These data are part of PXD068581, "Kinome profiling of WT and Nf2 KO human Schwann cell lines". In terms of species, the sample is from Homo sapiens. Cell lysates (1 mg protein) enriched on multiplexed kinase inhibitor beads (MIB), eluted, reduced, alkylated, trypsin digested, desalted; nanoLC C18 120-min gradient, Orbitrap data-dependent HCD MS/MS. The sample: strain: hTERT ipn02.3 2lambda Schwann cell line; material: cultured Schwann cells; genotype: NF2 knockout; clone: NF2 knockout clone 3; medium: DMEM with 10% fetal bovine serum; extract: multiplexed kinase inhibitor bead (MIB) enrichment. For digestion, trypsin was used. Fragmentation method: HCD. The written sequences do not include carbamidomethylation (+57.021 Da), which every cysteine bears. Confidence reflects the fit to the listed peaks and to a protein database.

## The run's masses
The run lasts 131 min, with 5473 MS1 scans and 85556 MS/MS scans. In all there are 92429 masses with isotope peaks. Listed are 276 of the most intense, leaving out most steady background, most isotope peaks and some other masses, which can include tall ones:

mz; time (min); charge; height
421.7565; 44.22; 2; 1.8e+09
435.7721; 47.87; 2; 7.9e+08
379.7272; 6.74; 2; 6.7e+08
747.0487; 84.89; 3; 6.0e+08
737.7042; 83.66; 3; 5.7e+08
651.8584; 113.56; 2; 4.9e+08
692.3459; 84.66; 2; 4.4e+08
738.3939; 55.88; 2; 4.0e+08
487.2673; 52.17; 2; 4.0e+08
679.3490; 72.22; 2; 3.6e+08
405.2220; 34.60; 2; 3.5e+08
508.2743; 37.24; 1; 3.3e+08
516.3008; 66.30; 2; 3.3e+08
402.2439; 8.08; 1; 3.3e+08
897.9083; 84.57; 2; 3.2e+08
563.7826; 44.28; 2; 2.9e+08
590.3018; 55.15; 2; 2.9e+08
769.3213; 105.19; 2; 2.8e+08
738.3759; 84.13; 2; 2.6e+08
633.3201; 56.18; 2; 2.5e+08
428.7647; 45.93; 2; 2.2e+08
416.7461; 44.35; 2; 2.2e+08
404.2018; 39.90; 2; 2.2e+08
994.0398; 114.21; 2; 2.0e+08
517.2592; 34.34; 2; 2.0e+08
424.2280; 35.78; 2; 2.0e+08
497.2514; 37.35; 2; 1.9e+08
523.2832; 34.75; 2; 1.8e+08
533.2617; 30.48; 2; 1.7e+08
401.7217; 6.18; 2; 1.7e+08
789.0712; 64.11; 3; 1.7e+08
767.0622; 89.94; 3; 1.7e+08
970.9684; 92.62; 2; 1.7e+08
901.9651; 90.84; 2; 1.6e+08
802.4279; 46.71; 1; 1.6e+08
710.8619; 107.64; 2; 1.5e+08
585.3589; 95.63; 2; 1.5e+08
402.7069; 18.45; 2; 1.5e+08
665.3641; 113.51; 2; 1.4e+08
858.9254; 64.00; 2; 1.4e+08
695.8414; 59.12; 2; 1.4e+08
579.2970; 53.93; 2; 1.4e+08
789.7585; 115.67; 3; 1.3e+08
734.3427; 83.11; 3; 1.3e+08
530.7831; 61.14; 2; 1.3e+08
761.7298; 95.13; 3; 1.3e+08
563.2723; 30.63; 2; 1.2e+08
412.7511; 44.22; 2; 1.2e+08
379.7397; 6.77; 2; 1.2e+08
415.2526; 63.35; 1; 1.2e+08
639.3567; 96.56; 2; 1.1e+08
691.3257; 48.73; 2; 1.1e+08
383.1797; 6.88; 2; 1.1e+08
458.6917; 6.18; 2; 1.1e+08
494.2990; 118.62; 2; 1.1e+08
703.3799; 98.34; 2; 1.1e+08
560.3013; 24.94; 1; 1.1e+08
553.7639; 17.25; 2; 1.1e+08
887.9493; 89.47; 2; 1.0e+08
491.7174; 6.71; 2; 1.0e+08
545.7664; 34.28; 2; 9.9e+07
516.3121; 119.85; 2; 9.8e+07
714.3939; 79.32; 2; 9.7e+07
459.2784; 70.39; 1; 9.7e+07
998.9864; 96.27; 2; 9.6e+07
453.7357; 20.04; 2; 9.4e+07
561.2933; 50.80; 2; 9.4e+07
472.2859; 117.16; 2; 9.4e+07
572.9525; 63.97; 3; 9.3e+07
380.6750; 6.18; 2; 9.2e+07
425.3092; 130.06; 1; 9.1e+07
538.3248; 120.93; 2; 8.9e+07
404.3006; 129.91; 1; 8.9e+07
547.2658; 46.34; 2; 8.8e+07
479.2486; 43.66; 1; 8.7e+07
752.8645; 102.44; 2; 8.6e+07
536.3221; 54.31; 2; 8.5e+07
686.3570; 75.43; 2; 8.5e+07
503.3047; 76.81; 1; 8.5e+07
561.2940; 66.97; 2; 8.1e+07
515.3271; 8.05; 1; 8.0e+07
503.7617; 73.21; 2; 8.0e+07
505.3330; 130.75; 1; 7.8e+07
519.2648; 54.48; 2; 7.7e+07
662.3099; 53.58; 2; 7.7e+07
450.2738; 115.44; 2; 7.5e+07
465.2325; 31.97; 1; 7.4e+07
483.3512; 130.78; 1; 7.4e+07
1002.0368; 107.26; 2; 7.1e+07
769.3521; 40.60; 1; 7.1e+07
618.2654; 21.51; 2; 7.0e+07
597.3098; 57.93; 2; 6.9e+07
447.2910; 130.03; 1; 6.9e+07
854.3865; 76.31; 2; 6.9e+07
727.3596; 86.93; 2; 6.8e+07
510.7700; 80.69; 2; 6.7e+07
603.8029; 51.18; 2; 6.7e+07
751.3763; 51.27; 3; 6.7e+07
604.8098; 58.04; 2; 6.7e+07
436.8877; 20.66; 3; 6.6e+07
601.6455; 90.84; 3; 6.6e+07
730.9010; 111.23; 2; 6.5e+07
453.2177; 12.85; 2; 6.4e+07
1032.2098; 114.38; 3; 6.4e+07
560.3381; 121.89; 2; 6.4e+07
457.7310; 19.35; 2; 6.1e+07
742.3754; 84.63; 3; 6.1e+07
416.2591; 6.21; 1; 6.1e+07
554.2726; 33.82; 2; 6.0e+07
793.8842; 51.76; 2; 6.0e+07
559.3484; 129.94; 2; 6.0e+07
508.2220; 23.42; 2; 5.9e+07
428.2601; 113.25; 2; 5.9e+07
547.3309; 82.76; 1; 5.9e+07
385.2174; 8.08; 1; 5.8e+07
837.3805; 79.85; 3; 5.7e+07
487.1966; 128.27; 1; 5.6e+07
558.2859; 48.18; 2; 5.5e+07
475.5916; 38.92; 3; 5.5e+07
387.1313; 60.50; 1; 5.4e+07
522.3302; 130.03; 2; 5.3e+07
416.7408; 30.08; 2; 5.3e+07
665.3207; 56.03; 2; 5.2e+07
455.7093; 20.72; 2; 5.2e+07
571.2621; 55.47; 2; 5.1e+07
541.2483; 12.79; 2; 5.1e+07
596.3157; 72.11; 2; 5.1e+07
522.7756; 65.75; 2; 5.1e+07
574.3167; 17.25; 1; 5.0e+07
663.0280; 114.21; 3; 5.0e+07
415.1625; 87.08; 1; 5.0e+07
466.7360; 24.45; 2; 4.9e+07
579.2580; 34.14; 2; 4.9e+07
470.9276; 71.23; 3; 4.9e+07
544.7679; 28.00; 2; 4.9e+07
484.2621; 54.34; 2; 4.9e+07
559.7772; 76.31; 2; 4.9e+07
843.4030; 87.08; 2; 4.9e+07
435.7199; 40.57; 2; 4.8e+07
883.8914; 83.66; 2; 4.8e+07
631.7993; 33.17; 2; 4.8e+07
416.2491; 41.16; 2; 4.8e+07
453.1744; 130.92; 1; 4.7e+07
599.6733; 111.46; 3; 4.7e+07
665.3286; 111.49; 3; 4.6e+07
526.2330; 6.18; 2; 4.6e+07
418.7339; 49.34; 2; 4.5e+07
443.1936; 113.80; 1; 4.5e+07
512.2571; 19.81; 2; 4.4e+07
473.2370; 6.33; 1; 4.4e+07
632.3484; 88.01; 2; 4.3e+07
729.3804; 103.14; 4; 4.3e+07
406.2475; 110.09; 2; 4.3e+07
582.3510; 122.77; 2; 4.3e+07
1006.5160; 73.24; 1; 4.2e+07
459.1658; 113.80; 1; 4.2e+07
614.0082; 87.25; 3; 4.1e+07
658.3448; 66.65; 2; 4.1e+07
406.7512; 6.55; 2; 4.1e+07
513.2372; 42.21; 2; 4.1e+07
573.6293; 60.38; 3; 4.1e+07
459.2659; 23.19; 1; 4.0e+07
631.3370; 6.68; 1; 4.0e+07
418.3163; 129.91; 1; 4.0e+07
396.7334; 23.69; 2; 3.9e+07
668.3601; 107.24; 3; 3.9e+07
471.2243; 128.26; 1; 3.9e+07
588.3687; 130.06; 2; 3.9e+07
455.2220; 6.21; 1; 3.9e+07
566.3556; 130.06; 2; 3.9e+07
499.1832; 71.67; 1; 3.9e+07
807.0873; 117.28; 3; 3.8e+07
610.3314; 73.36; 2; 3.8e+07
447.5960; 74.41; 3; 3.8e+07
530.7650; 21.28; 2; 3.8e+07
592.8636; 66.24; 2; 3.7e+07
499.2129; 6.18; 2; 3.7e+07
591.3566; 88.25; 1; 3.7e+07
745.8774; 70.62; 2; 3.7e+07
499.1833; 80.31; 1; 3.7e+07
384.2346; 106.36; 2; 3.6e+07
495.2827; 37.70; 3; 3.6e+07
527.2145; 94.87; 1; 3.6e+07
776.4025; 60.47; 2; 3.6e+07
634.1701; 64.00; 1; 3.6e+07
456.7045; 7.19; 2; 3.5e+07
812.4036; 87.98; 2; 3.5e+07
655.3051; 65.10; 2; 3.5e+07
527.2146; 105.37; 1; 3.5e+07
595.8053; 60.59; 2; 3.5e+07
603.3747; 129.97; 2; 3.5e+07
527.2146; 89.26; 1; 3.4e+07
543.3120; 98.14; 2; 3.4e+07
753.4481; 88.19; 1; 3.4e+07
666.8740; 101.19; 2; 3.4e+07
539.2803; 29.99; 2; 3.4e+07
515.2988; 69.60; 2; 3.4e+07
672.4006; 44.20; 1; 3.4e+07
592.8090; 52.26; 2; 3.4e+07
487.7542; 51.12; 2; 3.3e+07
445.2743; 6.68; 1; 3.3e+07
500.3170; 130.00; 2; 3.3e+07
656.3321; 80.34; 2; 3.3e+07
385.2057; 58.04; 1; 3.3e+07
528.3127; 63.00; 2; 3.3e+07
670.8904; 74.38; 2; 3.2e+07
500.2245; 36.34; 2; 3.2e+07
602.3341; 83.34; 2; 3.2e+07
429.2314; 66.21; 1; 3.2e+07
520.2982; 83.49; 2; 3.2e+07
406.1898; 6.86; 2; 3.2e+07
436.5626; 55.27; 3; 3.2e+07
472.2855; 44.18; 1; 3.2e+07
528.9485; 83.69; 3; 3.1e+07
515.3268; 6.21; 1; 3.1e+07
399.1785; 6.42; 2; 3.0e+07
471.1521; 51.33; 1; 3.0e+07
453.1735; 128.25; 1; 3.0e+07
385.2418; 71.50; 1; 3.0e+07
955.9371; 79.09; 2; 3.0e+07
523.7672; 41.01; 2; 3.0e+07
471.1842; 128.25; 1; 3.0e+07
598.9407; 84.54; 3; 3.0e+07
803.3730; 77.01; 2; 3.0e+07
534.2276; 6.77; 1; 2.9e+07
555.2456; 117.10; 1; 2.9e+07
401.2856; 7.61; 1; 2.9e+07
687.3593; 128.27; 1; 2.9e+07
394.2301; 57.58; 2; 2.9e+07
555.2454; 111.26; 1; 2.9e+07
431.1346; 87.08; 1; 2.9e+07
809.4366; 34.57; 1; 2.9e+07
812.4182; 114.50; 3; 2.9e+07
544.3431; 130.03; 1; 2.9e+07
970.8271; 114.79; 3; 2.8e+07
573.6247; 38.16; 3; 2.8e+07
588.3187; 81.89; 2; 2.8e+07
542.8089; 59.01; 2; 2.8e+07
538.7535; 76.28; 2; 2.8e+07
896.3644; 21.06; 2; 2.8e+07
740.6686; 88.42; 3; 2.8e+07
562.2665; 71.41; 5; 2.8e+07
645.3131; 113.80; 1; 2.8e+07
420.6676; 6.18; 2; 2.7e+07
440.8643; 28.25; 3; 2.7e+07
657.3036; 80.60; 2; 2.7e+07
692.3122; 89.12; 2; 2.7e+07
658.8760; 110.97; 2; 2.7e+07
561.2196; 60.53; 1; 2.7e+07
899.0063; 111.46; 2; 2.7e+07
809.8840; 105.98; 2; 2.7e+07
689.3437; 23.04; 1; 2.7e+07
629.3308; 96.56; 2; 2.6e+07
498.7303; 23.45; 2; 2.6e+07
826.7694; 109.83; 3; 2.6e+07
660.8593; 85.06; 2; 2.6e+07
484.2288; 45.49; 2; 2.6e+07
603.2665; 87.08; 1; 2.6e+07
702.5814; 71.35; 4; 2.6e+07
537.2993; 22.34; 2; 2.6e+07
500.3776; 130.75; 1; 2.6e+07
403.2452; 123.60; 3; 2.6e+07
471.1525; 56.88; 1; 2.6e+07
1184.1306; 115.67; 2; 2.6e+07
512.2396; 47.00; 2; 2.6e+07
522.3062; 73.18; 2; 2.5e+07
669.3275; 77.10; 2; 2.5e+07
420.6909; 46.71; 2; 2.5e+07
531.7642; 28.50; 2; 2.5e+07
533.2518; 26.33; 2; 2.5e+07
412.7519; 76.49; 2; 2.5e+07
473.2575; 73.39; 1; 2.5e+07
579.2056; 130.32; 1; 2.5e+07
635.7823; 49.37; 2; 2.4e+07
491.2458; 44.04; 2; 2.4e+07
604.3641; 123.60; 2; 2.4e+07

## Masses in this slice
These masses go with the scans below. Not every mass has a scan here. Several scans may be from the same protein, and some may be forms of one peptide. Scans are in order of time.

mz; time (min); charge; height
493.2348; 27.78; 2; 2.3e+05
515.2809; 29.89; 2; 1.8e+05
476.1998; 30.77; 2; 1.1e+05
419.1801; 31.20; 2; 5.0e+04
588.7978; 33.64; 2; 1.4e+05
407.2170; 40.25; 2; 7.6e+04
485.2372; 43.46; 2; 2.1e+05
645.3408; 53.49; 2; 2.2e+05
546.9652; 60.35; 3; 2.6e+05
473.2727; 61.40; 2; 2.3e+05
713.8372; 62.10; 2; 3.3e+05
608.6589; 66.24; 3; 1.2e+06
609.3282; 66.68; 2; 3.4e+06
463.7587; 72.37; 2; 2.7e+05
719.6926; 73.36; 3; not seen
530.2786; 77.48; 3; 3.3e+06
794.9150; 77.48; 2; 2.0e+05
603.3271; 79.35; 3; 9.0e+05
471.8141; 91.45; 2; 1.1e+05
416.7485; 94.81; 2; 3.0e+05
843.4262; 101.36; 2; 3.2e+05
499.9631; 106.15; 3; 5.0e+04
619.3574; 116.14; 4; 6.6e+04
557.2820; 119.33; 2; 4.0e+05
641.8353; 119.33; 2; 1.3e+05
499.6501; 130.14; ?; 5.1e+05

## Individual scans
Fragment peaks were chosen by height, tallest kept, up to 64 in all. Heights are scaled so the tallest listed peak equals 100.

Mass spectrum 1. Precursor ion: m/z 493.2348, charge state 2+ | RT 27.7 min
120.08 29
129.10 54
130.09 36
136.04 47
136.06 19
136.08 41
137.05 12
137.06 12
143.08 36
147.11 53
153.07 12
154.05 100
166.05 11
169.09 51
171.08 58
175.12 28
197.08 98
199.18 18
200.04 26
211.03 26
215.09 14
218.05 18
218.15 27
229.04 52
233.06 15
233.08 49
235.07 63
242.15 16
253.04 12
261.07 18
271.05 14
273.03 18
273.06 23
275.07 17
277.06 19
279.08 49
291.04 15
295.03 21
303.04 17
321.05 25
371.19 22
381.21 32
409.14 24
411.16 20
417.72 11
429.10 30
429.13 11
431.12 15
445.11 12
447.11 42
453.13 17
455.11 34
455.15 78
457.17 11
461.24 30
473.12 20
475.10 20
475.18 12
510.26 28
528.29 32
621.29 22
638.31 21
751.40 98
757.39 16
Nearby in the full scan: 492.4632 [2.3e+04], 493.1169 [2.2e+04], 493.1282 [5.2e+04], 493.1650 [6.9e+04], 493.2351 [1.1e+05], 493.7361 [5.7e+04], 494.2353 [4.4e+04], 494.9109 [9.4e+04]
Peak assignments:
129.10: y1-H2O
130.09: y1-NH3
136.08: imm Y
147.11: y1
171.08: b2-CH4SO
218.15: y2
235.07: b2
371.19: int LQE
381.21: y3
461.24: precursor-CH4SO^2
510.26: y4
621.29: y5-NH3
638.31: y5
751.40: y6
First choice: SM[Oxidation]LQEYAK, 99%
From: Exportin-2 (CSE1L, P55060)

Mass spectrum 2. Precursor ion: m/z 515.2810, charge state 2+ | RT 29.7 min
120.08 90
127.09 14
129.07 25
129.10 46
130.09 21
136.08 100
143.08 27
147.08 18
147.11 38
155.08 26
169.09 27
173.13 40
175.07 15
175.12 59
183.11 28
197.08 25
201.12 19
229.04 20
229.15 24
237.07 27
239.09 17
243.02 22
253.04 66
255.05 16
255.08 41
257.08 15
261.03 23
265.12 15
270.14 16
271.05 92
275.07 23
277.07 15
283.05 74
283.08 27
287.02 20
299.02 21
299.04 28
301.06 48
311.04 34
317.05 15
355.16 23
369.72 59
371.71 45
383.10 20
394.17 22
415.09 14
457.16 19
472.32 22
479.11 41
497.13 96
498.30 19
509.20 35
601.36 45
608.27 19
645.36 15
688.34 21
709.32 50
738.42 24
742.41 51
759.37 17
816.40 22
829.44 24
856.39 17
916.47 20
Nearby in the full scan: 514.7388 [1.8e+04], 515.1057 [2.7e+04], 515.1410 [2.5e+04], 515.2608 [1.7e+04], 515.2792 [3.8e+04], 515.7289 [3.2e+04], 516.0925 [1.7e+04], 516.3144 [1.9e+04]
Peak assignments:
129.10: y1-H2O
130.09: y1-NH3
147.11: y1
173.13: a2
183.11: b2-H2O
201.12: b2
270.14: b3-H2O
371.71: y6^2
498.30: y4-H2O
645.36: y5
742.41: y6
829.44: y7
916.47: y8
First choice: LSSPEQIQK, 99%
From: Exportin-2 (CSE1L, P55060)

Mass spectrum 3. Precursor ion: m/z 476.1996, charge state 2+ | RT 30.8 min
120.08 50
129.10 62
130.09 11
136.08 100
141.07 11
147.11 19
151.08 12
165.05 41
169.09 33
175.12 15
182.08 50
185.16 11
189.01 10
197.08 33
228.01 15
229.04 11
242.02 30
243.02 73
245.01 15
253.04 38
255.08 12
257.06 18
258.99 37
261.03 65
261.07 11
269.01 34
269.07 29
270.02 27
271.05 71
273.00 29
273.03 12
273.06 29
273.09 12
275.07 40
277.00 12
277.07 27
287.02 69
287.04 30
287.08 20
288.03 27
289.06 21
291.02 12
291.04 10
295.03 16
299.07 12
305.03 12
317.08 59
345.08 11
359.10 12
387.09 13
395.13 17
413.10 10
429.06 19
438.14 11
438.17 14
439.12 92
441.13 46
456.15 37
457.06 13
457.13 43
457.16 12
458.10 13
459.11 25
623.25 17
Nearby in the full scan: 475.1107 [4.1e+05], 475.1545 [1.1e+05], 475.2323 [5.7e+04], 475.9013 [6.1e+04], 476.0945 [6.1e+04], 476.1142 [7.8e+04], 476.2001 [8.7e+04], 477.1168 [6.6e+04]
Peak assignments:
120.08: imm F
136.08: imm Y
182.08: y1
438.17: b4
623.25: b6
First choice: ANDHQGFY, 60%
From: Exportin-2 (CSE1L, P55060), if the peptide is right

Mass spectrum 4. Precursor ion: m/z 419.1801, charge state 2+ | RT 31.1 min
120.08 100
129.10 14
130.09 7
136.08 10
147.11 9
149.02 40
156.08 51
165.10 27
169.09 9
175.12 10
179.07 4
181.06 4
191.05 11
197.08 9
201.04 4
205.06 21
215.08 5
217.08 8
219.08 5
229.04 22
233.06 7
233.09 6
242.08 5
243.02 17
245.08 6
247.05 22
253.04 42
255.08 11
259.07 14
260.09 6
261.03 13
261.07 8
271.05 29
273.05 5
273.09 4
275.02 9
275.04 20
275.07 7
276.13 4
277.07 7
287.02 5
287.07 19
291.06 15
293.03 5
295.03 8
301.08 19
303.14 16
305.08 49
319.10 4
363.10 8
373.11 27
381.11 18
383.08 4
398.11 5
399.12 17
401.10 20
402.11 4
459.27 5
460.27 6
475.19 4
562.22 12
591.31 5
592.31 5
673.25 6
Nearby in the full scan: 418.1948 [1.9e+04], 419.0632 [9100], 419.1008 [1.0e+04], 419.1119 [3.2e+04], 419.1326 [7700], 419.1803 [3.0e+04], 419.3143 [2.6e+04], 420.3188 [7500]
Peak assignments:
120.08: imm F
156.08: y1
260.09: int SGD
276.13: b2
303.14: y2
475.19: y4
562.22: y5
673.25: y6-NH3
First choice: FQSGDFH, 55%
From: Exportin-2 (CSE1L, P55060), if the peptide is right

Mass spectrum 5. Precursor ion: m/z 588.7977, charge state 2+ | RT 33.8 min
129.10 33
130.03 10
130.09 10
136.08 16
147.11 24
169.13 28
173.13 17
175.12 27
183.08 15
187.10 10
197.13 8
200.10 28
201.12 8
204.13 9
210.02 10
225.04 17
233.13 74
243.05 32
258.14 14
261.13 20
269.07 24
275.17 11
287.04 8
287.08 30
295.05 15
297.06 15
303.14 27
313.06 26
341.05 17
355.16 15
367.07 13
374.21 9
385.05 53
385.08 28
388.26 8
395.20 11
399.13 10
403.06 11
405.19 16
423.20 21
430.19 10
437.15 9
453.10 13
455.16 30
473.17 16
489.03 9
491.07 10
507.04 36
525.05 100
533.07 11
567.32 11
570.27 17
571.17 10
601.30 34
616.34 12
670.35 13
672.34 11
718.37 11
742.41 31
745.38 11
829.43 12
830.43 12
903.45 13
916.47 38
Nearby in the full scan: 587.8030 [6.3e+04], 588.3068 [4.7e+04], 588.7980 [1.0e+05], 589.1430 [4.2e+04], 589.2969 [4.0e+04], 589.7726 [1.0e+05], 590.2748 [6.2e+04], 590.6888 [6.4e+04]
Relative to scan 2, this peptide measures about 147.03 Da heavier. Shared peaks include scan 2's y1, y6, y7 and y8.
Peak assignments:
129.10: y1-H2O
130.09: y1-NH3
147.11: y1
197.13: b2-CH4SO
233.13: a2
258.14: y2-NH3
261.13: b2
275.17: y2
388.26: y3
742.41: y6
829.43: y7
830.43: y7 M+1
916.47: y8
First choice: M[Oxidation]LSSPEQIQK, 99%
From: Exportin-2 (CSE1L, P55060)

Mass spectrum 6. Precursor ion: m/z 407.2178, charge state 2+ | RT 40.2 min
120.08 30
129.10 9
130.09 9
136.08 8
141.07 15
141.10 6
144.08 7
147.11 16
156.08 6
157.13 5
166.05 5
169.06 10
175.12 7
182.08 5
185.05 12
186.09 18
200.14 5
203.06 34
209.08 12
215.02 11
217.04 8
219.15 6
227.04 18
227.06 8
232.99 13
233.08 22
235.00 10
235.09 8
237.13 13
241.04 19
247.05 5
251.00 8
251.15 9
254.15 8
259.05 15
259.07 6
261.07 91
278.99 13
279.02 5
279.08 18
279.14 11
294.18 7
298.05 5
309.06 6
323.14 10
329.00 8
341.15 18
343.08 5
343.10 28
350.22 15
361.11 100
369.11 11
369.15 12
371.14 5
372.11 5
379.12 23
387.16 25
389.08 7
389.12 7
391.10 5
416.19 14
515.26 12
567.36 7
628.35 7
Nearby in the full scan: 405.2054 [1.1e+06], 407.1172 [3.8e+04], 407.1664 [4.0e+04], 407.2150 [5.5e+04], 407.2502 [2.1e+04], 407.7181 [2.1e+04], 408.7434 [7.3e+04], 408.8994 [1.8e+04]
Peak assignments:
166.05: y1
169.06: b2-NH3
186.09: b2
279.14: y2
416.19: y3
515.26: y4
628.35: y5
First choice: ANIVHLM[Oxidation], 85%
From: Exportin-2 (CSE1L, P55060)

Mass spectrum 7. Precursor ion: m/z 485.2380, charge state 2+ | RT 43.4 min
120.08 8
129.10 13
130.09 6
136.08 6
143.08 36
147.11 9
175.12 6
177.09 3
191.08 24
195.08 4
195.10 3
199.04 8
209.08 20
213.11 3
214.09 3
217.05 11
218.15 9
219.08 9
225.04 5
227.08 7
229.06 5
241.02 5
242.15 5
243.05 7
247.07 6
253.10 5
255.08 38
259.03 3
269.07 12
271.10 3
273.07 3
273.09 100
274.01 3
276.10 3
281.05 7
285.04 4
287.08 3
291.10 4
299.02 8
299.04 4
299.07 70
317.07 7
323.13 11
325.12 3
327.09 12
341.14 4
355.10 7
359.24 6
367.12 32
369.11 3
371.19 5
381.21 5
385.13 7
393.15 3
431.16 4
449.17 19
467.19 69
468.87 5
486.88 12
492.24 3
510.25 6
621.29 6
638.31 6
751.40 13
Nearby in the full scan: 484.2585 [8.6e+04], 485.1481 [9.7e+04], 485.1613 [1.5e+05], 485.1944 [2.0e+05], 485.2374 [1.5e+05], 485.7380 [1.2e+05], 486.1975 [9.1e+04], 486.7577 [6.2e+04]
Against scan 1, the neutral mass is about 15.99 Da lighter. Shared peaks include that scan's y1, y2, y3, y4, y5 and y6. Shifted by that mass: scan 1's b2 to 219.08.
Peak assignments:
129.10: y1-H2O
130.09: y1-NH3
136.08: imm Y
147.11: y1
191.08: a2
218.15: y2
219.08: b2
381.21: y3
492.24: y4-H2O
510.25: y4
621.29: y5-NH3
638.31: y5
751.40: y6
First choice: SMLQEYAK, 90%
From: Exportin-2 (CSE1L, P55060)

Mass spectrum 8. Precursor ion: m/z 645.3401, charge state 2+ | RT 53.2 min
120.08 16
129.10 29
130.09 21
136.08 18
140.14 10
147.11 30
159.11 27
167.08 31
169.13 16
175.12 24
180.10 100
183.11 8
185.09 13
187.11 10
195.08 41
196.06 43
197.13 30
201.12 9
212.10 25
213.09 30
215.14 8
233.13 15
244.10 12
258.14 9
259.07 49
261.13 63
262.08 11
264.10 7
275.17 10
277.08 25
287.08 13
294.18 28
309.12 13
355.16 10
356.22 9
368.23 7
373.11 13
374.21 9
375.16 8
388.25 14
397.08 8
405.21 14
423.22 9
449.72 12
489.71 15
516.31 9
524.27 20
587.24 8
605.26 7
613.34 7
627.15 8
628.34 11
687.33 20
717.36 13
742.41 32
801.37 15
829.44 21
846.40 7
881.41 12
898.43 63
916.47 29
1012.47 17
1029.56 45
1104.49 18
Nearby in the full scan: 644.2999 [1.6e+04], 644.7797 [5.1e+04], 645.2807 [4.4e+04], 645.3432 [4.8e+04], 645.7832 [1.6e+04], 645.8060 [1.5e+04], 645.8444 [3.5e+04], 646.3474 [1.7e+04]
Against scan 5, the neutral mass is about 113.08 Da heavier. Recurring here: that scan's y1, y2, y3, y6, y7 and y8. Moved by the same mass: that scan's b2 to 374.21 (b3 here).
Peak assignments:
129.10: y1-H2O
130.09: y1-NH3
147.11: y1
197.13: b2-CH4SO
233.13: a2
258.14: y2-NH3
261.13: b2
275.17: y2
355.16: int PEQ
374.21: b3
388.25: y3
516.31: y4
613.34: precursor-CH4SO^2
742.41: y6
829.44: y7
916.47: y8
1029.56: y9
First choice: LM[Oxidation]LSSPEQIQK, 99%
From: Exportin-2 (CSE1L, P55060)

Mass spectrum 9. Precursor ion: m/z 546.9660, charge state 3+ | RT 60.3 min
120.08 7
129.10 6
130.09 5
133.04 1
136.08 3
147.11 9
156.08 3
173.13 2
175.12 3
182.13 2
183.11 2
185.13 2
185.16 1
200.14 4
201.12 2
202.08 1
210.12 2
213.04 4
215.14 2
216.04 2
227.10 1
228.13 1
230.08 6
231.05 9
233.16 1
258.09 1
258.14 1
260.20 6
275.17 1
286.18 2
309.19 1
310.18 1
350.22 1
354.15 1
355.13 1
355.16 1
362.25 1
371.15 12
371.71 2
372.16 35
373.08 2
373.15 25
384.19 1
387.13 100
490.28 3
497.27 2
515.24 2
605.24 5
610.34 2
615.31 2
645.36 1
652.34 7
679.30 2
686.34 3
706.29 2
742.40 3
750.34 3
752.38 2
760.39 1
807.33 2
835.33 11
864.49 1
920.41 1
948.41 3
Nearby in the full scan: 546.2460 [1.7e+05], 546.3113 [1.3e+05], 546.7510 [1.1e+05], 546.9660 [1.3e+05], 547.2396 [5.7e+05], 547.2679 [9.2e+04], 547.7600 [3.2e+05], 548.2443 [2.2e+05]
Against scan 8, this peptide measures about 349.21 Da heavier. Recurring here: that scan's y1, y2 and y6. Shifted by that mass: that scan's b2 to 610.34 (b5 here).
Peak assignments:
129.10: y1-H2O
130.09: y1-NH3
147.11: y1
185.16: a2
258.14: y2-NH3
275.17: y2
350.22: b3
371.71: y6^2
610.34: b5
645.36: y5
742.40: y6
First choice: IVHLM[Oxidation]LSSPEQIQK, 85%
From: Exportin-2 (CSE1L, P55060)

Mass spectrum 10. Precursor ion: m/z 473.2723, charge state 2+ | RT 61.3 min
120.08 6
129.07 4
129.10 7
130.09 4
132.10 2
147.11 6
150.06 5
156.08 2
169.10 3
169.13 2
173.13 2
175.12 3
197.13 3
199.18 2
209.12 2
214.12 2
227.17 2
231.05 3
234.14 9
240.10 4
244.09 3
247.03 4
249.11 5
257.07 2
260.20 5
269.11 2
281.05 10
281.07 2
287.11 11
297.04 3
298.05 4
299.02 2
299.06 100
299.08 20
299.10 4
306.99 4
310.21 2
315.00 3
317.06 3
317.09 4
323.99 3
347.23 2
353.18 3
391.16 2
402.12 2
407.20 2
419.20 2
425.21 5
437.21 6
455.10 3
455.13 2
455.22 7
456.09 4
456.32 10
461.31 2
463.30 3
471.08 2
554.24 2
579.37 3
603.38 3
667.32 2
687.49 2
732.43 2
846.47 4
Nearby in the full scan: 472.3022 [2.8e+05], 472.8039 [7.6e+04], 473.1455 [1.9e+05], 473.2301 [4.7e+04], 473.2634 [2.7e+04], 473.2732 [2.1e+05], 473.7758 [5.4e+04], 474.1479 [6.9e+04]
Peak assignments:
120.08: imm F
129.10: y1-H2O
130.09: y1-NH3
147.11: y1
214.12: b2
260.20: y2
456.32: y4
603.38: y5
732.43: y6
846.47: y7
First choice: VNEFPVLK, 90%
From: Exportin-2 (CSE1L, P55060)

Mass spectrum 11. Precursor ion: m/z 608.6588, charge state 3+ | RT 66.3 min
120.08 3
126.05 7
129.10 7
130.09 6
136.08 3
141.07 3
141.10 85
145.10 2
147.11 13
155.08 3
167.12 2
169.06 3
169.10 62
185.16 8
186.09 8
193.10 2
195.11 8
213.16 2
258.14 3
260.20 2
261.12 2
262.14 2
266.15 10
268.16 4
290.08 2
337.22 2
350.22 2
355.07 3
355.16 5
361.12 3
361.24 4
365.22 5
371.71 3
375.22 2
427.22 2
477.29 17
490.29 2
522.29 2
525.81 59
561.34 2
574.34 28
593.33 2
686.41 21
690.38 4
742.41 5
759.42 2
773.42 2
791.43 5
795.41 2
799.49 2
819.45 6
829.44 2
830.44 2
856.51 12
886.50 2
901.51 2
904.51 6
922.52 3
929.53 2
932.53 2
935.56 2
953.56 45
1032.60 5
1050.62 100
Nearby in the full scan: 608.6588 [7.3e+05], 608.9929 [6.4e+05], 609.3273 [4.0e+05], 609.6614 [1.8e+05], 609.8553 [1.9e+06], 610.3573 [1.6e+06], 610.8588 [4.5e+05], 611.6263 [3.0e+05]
Relative to scan 9, the neutral mass is about 185.08 Da heavier. Recurring here: scan 9's y1, y6 and y6^2. Moved by the same mass: that scan's b5 to 795.41 (b7 here).
Peak assignments:
129.10: y1-H2O
130.09: y1-NH3
147.11: y1
169.06: b2-NH3
186.09: b2
258.14: y2-NH3
371.71: y6^2
742.41: y6
795.41: b7
829.44: y7
830.44: y7 M+1
First choice: ANIVHLM[Oxidation]LSSPEQIQK, 90%
From: Exportin-2 (CSE1L, P55060)

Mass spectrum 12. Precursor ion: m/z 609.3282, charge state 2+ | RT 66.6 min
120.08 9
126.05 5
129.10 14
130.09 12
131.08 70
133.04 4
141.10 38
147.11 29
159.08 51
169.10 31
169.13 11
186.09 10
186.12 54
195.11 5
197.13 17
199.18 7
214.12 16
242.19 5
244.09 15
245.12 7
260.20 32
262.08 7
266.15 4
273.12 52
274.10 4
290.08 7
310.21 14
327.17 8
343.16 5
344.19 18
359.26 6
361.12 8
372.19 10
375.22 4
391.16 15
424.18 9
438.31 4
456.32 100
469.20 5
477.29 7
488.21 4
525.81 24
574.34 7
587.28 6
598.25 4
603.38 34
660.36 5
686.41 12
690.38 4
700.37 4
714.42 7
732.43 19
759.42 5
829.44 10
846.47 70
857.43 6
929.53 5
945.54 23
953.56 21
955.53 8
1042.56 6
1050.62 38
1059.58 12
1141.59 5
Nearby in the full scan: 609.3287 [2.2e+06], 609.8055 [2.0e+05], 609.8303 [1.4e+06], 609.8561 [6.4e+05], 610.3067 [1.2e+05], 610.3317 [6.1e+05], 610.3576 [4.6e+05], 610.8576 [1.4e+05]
Against scan 10, this peptide measures about 272.11 Da heavier. Recurring here: scan 10's y1, y2, y4, y5, y6 and y7.
Peak assignments:
120.08: imm F
129.10: y1-H2O
130.09: y1-NH3
131.08: a2
147.11: y1
159.08: b2
169.13: int PV-CO
186.09: int AN
186.12: int NV-CO
197.13: int PV
214.12: int NV
242.19: y2-H2O
244.09: int NE
245.12: a3
260.20: y2
273.12: b3
310.21: int PVL
343.16: int VNE
344.19: a4
359.26: y3
372.19: b4
391.16: int NEF
438.31: y4-H2O
456.32: y4
469.20: b5-NH3
488.21: int NEFP
598.25: b6-NH3
603.38: y5
714.42: y6-H2O
732.43: y6
829.44: y7-NH3
846.47: y7
945.54: y8
1042.56: y9-NH3
1059.58: y9
First choice: SANVNEFPVLK, 99%
From: Exportin-2 (CSE1L, P55060)
Looks chimeric with: CEAVVADVLDK/2 at m/z 609.80, with b2 290.08, b3 361.12, y3 375.22, y6 660.36, y7 759.42, y9 929.53

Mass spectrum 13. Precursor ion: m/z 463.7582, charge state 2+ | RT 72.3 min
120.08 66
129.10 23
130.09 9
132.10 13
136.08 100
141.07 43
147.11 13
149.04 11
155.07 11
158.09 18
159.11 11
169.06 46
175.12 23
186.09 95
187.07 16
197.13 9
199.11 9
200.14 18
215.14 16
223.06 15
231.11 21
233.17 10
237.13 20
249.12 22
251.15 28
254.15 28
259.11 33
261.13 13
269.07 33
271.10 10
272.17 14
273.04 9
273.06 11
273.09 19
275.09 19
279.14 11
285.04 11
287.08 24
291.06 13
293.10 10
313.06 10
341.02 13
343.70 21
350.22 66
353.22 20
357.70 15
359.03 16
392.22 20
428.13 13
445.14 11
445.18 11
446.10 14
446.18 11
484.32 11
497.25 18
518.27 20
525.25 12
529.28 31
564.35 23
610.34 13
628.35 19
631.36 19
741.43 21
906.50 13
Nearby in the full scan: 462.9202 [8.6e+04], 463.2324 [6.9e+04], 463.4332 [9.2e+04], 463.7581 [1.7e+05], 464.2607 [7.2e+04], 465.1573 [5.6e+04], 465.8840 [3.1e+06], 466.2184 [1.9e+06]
Against scan 6, the neutral mass is about 113.08 Da heavier. Shared peaks include that scan's b2. Shifted by that mass: scan 6's y1 to 279.14 (y2 here), y2 to 392.22 (y3 here), y3 to 529.28 (y4 here), y4 to 628.35 (y5 here), y5 to 741.43 (y6 here).
Peak assignments:
132.10: y1
158.09: a2
169.06: b2-NH3
186.09: b2
215.14: y2-CH4SO
261.13: y2-H2O
279.14: y2
350.22: int IVH
392.22: y3
497.25: int VHLM[Oxidation]
518.27: b5-NH3
529.28: y4
564.35: y5-CH4SO
628.35: y5
631.36: b6-NH3
741.43: y6
First choice: ANIVHLM[Oxidation]L, 99%
From: Exportin-2 (CSE1L, P55060)

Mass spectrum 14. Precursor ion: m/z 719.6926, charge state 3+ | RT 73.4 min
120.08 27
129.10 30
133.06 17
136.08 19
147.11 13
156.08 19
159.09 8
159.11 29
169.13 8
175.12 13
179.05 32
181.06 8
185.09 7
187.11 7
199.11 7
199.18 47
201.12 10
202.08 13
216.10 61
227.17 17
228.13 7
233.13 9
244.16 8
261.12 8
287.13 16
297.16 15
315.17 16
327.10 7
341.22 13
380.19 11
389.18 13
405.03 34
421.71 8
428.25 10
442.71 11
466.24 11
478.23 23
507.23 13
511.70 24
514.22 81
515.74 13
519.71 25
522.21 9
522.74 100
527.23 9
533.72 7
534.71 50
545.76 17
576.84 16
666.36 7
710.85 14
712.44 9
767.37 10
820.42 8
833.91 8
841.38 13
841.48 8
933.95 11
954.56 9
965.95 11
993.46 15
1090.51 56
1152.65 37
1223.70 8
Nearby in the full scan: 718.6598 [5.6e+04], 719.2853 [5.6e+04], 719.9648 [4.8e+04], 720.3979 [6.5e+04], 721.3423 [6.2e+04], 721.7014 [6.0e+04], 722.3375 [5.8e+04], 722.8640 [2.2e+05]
Peak assignments:
136.08: imm Y
175.12: y1
199.18: a2
227.17: b2
341.22: b3
428.25: b4
466.24: y3
545.76: y9^2
767.37: y6
933.95: y16-CH4SO^2
965.95: y16^2
993.46: y8
1090.51: y9
First choice: LLNSIIEHM[Oxidation]PPESVDQYR, 90%
From: Exportin-2 (CSE1L, P55060)

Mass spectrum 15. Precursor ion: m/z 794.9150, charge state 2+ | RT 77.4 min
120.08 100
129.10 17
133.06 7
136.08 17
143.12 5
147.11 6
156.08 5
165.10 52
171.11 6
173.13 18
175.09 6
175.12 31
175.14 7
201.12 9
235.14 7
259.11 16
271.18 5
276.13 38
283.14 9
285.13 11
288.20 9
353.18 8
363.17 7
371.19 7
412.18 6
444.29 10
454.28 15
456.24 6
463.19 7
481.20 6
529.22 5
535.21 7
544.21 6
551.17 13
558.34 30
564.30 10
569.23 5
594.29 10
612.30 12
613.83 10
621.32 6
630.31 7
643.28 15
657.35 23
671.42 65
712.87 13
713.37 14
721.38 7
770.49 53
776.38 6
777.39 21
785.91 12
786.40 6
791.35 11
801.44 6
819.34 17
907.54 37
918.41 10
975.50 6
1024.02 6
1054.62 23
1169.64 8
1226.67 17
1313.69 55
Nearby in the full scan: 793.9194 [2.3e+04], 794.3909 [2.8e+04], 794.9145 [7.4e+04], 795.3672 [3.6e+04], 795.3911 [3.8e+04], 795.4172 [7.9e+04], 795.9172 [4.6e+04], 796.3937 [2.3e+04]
Peak assignments:
120.08: imm F
175.12: y1
259.11: b2-NH3
271.18: y2-NH3
276.13: b2
285.13: int FH
288.20: y2
363.17: b3
444.29: y4
454.28: y8^2
535.21: b5
558.34: y5
613.83: y11^2
657.35: y12^2
671.42: y6
712.87: y13-NH3^2
713.37: y13-NH3^2 M+1
721.38: y13^2
770.49: y7
785.91: precursor-H2O^2
786.40: precursor-NH3^2
791.35: a7
819.34: b7
907.54: y8
918.41: b8
1054.62: y9
1169.64: y10
1226.67: y11
1313.69: y12
First choice: FQSGDFHVINGVLR, 99%
From: Exportin-2 (CSE1L, P55060)

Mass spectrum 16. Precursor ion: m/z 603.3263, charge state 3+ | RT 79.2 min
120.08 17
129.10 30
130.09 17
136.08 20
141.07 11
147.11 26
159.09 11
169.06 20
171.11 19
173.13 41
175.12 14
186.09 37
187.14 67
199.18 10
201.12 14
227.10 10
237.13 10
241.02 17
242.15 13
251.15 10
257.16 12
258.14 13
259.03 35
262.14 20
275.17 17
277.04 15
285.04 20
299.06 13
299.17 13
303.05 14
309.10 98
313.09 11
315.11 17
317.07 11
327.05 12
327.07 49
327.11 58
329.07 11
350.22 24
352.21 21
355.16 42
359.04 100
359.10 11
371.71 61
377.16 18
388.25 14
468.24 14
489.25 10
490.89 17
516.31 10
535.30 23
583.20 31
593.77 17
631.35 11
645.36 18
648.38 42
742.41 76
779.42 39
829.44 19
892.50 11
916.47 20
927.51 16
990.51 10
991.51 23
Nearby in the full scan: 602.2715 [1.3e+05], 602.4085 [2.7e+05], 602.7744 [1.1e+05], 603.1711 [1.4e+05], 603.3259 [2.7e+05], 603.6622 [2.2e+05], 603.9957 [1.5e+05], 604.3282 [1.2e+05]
Relative to scan 11, this peptide measures about 16.00 Da lighter. The peaks in common include that scan's b2, y1, y6, y6^2 and y7. Shifted by that mass: scan 11's b7 to 779.42.
Peak assignments:
129.10: y1-H2O
130.09: y1-NH3
147.11: y1
169.06: b2-NH3
186.09: b2
257.16: y2-H2O
258.14: y2-NH3
275.17: y2
299.17: b3
350.22: int IVH
355.16: int PEQ
371.71: y6^2
388.25: y3
468.24: int PEQI
516.31: y4
535.30: b5
631.35: b6-NH3
645.36: y5
648.38: b6
742.41: y6
779.42: b7
829.44: y7
892.50: b8
916.47: y8
First choice: ANIVHLMLSSPEQIQK, 99%
From: Exportin-2 (CSE1L, P55060)

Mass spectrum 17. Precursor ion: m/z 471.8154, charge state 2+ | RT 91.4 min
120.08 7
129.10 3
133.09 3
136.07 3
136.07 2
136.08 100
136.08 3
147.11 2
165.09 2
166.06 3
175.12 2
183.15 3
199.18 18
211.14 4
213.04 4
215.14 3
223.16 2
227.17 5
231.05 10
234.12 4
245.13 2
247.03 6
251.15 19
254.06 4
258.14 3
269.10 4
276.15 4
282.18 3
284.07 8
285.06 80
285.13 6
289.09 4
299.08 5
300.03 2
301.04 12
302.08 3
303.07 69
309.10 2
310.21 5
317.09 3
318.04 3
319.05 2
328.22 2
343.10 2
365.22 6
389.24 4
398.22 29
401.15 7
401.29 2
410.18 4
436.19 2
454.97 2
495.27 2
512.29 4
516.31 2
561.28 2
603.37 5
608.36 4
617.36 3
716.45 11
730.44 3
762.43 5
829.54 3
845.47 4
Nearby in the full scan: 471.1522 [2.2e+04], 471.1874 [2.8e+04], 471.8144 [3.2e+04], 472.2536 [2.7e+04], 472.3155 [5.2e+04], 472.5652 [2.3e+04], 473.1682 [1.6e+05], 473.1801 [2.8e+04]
Peak assignments:
129.10: y1-H2O
147.11: y1
199.18: a2
227.17: b2
258.14: y2-H2O
276.15: y2
389.24: y3
603.37: y5
716.45: y6
829.54: y7
First choice: LLLTLLEK, 90%
From: Exportin-2 (CSE1L, P55060)

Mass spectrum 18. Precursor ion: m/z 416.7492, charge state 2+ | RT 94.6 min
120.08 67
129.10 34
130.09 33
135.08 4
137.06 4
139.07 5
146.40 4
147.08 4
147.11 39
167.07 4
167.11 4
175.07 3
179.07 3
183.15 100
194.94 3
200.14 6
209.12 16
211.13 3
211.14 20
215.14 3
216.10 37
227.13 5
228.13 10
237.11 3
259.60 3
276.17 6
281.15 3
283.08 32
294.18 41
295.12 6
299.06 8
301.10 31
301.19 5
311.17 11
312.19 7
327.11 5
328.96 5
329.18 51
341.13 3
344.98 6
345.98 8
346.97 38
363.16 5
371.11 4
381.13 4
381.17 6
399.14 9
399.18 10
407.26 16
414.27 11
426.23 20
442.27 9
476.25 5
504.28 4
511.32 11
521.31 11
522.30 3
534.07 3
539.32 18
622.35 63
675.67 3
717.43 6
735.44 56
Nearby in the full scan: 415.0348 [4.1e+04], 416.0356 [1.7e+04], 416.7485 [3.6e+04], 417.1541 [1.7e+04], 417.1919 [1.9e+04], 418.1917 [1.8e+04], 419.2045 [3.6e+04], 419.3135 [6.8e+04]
Peak assignments:
120.08: imm F
129.10: y1-H2O
130.09: y1-NH3
147.11: y1
183.15: a2
200.14: int NL-CO
211.14: b2
215.14: int LT
216.10: int TN
228.13: int NL
276.17: y2-H2O
294.18: y2
311.17: int LTN-H2O
312.19: b3
329.18: int LTN
407.26: y3
426.23: b4
442.27: int LTNL
476.25: int TNLF
504.28: y4-NH3
511.32: a5
521.31: y4
522.30: b5-NH3
539.32: b5
622.35: y5
717.43: y6-H2O
735.44: y6
First choice: PLTNLFK, 99%
From: Exportin-2 (CSE1L, P55060)

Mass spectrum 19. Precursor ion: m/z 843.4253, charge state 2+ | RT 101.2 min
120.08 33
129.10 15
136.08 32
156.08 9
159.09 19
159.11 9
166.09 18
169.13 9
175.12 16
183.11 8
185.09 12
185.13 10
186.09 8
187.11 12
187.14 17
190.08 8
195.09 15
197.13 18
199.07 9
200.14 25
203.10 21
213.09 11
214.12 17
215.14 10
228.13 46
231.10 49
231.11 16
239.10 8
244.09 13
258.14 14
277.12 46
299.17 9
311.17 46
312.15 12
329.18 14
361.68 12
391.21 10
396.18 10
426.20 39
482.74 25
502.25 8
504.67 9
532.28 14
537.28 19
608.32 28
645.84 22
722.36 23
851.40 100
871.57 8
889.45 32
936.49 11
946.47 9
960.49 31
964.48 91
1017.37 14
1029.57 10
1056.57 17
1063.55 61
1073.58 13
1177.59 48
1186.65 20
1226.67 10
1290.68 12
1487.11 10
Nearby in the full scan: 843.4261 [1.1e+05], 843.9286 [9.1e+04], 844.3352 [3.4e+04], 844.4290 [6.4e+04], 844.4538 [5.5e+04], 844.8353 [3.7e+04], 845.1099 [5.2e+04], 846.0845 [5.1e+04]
Peak assignments:
120.08: imm F
166.09: y1
186.09: int AN
187.14: int IT-CO
195.09: b2
197.13: int IT-H2O
200.14: int NL-CO
203.10: int TE-CO
213.09: int TE-H2O
214.12: int VN
215.14: int IT
228.13: int NL
231.10: int TE
244.09: int NE
277.12: y2-H2O
311.17: int NLT-H2O
329.18: int NLT
361.68: b7^2
391.21: b4-H2O
396.18: y3
426.20: b8^2
482.74: b9^2
532.28: b10^2
537.28: b5
608.32: b6
645.84: b12^2
722.36: b7
851.40: b8
936.49: a9
946.47: b9-H2O
964.48: b9
1063.55: b10
1177.59: b11
1290.68: b12
First choice: HGITQANELVNLTEF, 99%
From: Exportin-2 (CSE1L, P55060)

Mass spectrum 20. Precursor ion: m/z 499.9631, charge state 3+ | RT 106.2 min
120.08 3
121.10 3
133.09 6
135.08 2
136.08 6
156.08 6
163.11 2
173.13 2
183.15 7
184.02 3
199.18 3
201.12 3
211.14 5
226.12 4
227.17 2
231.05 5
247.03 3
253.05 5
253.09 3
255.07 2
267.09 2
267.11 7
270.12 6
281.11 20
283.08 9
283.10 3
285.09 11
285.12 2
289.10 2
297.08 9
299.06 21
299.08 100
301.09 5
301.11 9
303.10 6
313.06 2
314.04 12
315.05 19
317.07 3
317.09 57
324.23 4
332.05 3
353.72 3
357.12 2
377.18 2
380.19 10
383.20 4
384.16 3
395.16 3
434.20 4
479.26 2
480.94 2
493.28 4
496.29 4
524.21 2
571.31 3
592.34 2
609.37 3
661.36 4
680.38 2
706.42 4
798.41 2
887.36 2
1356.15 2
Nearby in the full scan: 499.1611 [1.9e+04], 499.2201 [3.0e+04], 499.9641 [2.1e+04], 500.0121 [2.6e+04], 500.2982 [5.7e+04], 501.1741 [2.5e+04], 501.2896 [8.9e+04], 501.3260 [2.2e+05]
Peak assignments:
156.08: y1
253.09: y2-NH3
267.11: b2
270.12: y2
353.72: y6^2
380.19: b3
383.20: y3
479.26: y4-NH3
493.28: b4
496.29: y4
592.34: b5
609.37: y5
661.36: b6-H2O
706.42: y6
First choice: EHLLVSIPLLINH, 90%
From: Exportin-2 (CSE1L, P55060)

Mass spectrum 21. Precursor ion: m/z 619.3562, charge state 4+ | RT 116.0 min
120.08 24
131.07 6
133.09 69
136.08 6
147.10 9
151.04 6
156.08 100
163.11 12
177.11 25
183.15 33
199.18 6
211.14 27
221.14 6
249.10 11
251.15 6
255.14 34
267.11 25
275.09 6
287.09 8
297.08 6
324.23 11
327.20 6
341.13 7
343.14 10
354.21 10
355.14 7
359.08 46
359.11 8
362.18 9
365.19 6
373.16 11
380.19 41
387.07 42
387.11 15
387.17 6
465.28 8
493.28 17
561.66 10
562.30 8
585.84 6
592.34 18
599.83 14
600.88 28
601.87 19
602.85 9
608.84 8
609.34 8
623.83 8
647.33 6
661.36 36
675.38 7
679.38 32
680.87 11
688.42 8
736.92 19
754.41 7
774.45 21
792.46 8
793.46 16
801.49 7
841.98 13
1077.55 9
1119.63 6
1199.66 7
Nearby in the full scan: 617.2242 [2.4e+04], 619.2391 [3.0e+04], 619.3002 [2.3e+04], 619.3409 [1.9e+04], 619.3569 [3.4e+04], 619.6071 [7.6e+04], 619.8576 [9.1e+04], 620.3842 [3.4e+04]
Compared with scan 20, the neutral mass is about 976.53 Da heavier. Shared peaks include scan 20's b2, b3, b4, b5 and y1. Shifted by that mass, divided by the ion's charge: that scan's y6^2 to 841.98 (y15^2 here).
Peak assignments:
156.08: y1
183.15: int IP-CO
211.14: int IP
249.10: b2-H2O
251.15: int HL
255.14: y2
267.11: b2
324.23: int IPL
354.21: y3
362.18: b3-H2O
365.19: int INH
380.19: b3
465.28: a4
493.28: b4
561.66: y15^3
592.34: b5
623.83: y11^2
661.36: b6-H2O
679.38: b6
688.42: int PLLINH
736.92: y13^2
754.41: y7
774.45: b7-H2O
792.46: b7
793.46: y14^2
841.98: y15^2
First choice: EHLLVSIPLLINHLQAESIVVH, 99%
From: Exportin-2 (CSE1L, P55060)

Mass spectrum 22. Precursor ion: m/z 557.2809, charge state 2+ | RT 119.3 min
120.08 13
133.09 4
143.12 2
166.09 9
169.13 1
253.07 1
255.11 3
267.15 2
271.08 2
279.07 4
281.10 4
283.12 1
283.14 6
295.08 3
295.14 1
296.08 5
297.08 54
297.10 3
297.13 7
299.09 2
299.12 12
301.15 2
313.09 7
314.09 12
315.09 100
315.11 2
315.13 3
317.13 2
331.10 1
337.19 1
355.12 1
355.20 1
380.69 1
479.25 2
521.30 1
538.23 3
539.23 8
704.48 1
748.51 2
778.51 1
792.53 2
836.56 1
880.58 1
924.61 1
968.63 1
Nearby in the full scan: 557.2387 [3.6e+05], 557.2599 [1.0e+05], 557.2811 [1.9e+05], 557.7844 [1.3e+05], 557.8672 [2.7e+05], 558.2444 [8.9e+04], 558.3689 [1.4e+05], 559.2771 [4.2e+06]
Peak assignments:
120.08: imm F
166.09: y1
267.15: a2
295.14: b2
First choice: FFEGPVTGIF, 25%
From: Exportin-2 (CSE1L, P55060), if the peptide is right

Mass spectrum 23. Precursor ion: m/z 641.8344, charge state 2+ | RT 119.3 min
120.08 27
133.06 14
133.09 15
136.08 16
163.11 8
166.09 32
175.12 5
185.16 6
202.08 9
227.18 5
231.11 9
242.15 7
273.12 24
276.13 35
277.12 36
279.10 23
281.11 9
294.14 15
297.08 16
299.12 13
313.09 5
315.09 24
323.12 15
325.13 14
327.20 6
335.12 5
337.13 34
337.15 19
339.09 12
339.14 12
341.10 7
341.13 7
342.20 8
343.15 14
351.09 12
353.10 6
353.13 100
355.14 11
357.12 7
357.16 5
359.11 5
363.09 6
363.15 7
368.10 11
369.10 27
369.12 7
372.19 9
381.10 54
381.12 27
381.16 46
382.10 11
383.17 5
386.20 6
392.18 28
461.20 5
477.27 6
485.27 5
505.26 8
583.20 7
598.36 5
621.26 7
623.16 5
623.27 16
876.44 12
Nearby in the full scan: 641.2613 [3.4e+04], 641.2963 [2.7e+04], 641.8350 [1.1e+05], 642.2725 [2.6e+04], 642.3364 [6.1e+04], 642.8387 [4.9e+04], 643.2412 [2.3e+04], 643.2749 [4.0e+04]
Peak assignments:
120.08: imm F
136.08: imm Y
166.09: y1
273.12: int SNA
276.13: y2-H2O
277.12: y2-NH3
279.10: b2
294.14: y2
342.20: int DLL
372.19: int VSNA
386.20: int SNAI
392.18: b3
477.27: a4
505.26: b4
876.44: b8
First choice: YDLLVSNAIQF, 99%
From: Exportin-2 (CSE1L, P55060)

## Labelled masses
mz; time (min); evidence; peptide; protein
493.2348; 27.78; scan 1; SM[Oxidation]LQEYAK; CSE1L
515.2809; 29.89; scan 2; LSSPEQIQK; CSE1L
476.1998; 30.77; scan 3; ANDHQGFY (uncertain); CSE1L, if the peptide is right
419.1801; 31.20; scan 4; FQSGDFH (uncertain); CSE1L, if the peptide is right
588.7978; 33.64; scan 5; M[Oxidation]LSSPEQIQK; CSE1L
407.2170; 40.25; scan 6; ANIVHLM[Oxidation]; CSE1L
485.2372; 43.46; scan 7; SMLQEYAK; CSE1L
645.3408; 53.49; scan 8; LM[Oxidation]LSSPEQIQK; CSE1L
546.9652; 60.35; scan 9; IVHLM[Oxidation]LSSPEQIQK; CSE1L
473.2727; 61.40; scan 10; VNEFPVLK; CSE1L
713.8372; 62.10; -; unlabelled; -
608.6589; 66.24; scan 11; ANIVHLM[Oxidation]LSSPEQIQK; CSE1L
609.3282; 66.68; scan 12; SANVNEFPVLK; CSE1L
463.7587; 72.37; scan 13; ANIVHLM[Oxidation]L; CSE1L
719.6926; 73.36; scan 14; LLNSIIEHM[Oxidation]PPESVDQYR; CSE1L
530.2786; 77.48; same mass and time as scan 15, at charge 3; FQSGDFHVINGVLR; CSE1L
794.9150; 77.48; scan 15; FQSGDFHVINGVLR; CSE1L
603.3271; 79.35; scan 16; ANIVHLMLSSPEQIQK; CSE1L
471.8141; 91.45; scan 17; LLLTLLEK; CSE1L
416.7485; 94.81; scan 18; PLTNLFK; CSE1L
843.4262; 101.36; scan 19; HGITQANELVNLTEF; CSE1L
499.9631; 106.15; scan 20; EHLLVSIPLLINH; CSE1L
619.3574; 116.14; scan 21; EHLLVSIPLLINHLQAESIVVH; CSE1L
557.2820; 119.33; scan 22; FFEGPVTGIF (only a guess); CSE1L, if the peptide is right
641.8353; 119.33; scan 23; YDLLVSNAIQF; CSE1L
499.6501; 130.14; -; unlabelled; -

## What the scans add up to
- Scans 1, 2, 5, 6, 7, 8, 9, 10, 11, 12, 13, 14, 15, 16, 17, 18, 19, 20, 21 and 23: 18 peptides of Exportin-2 (CSE1L, P55060). These scans cover residues 45-52, 94-109, 138-151, 183-189, 310-320, 411-418, 446-460, 471-481, 498-519 and 750-767 of its 971 residues. Scans 3, 4 and 22 may belong here too.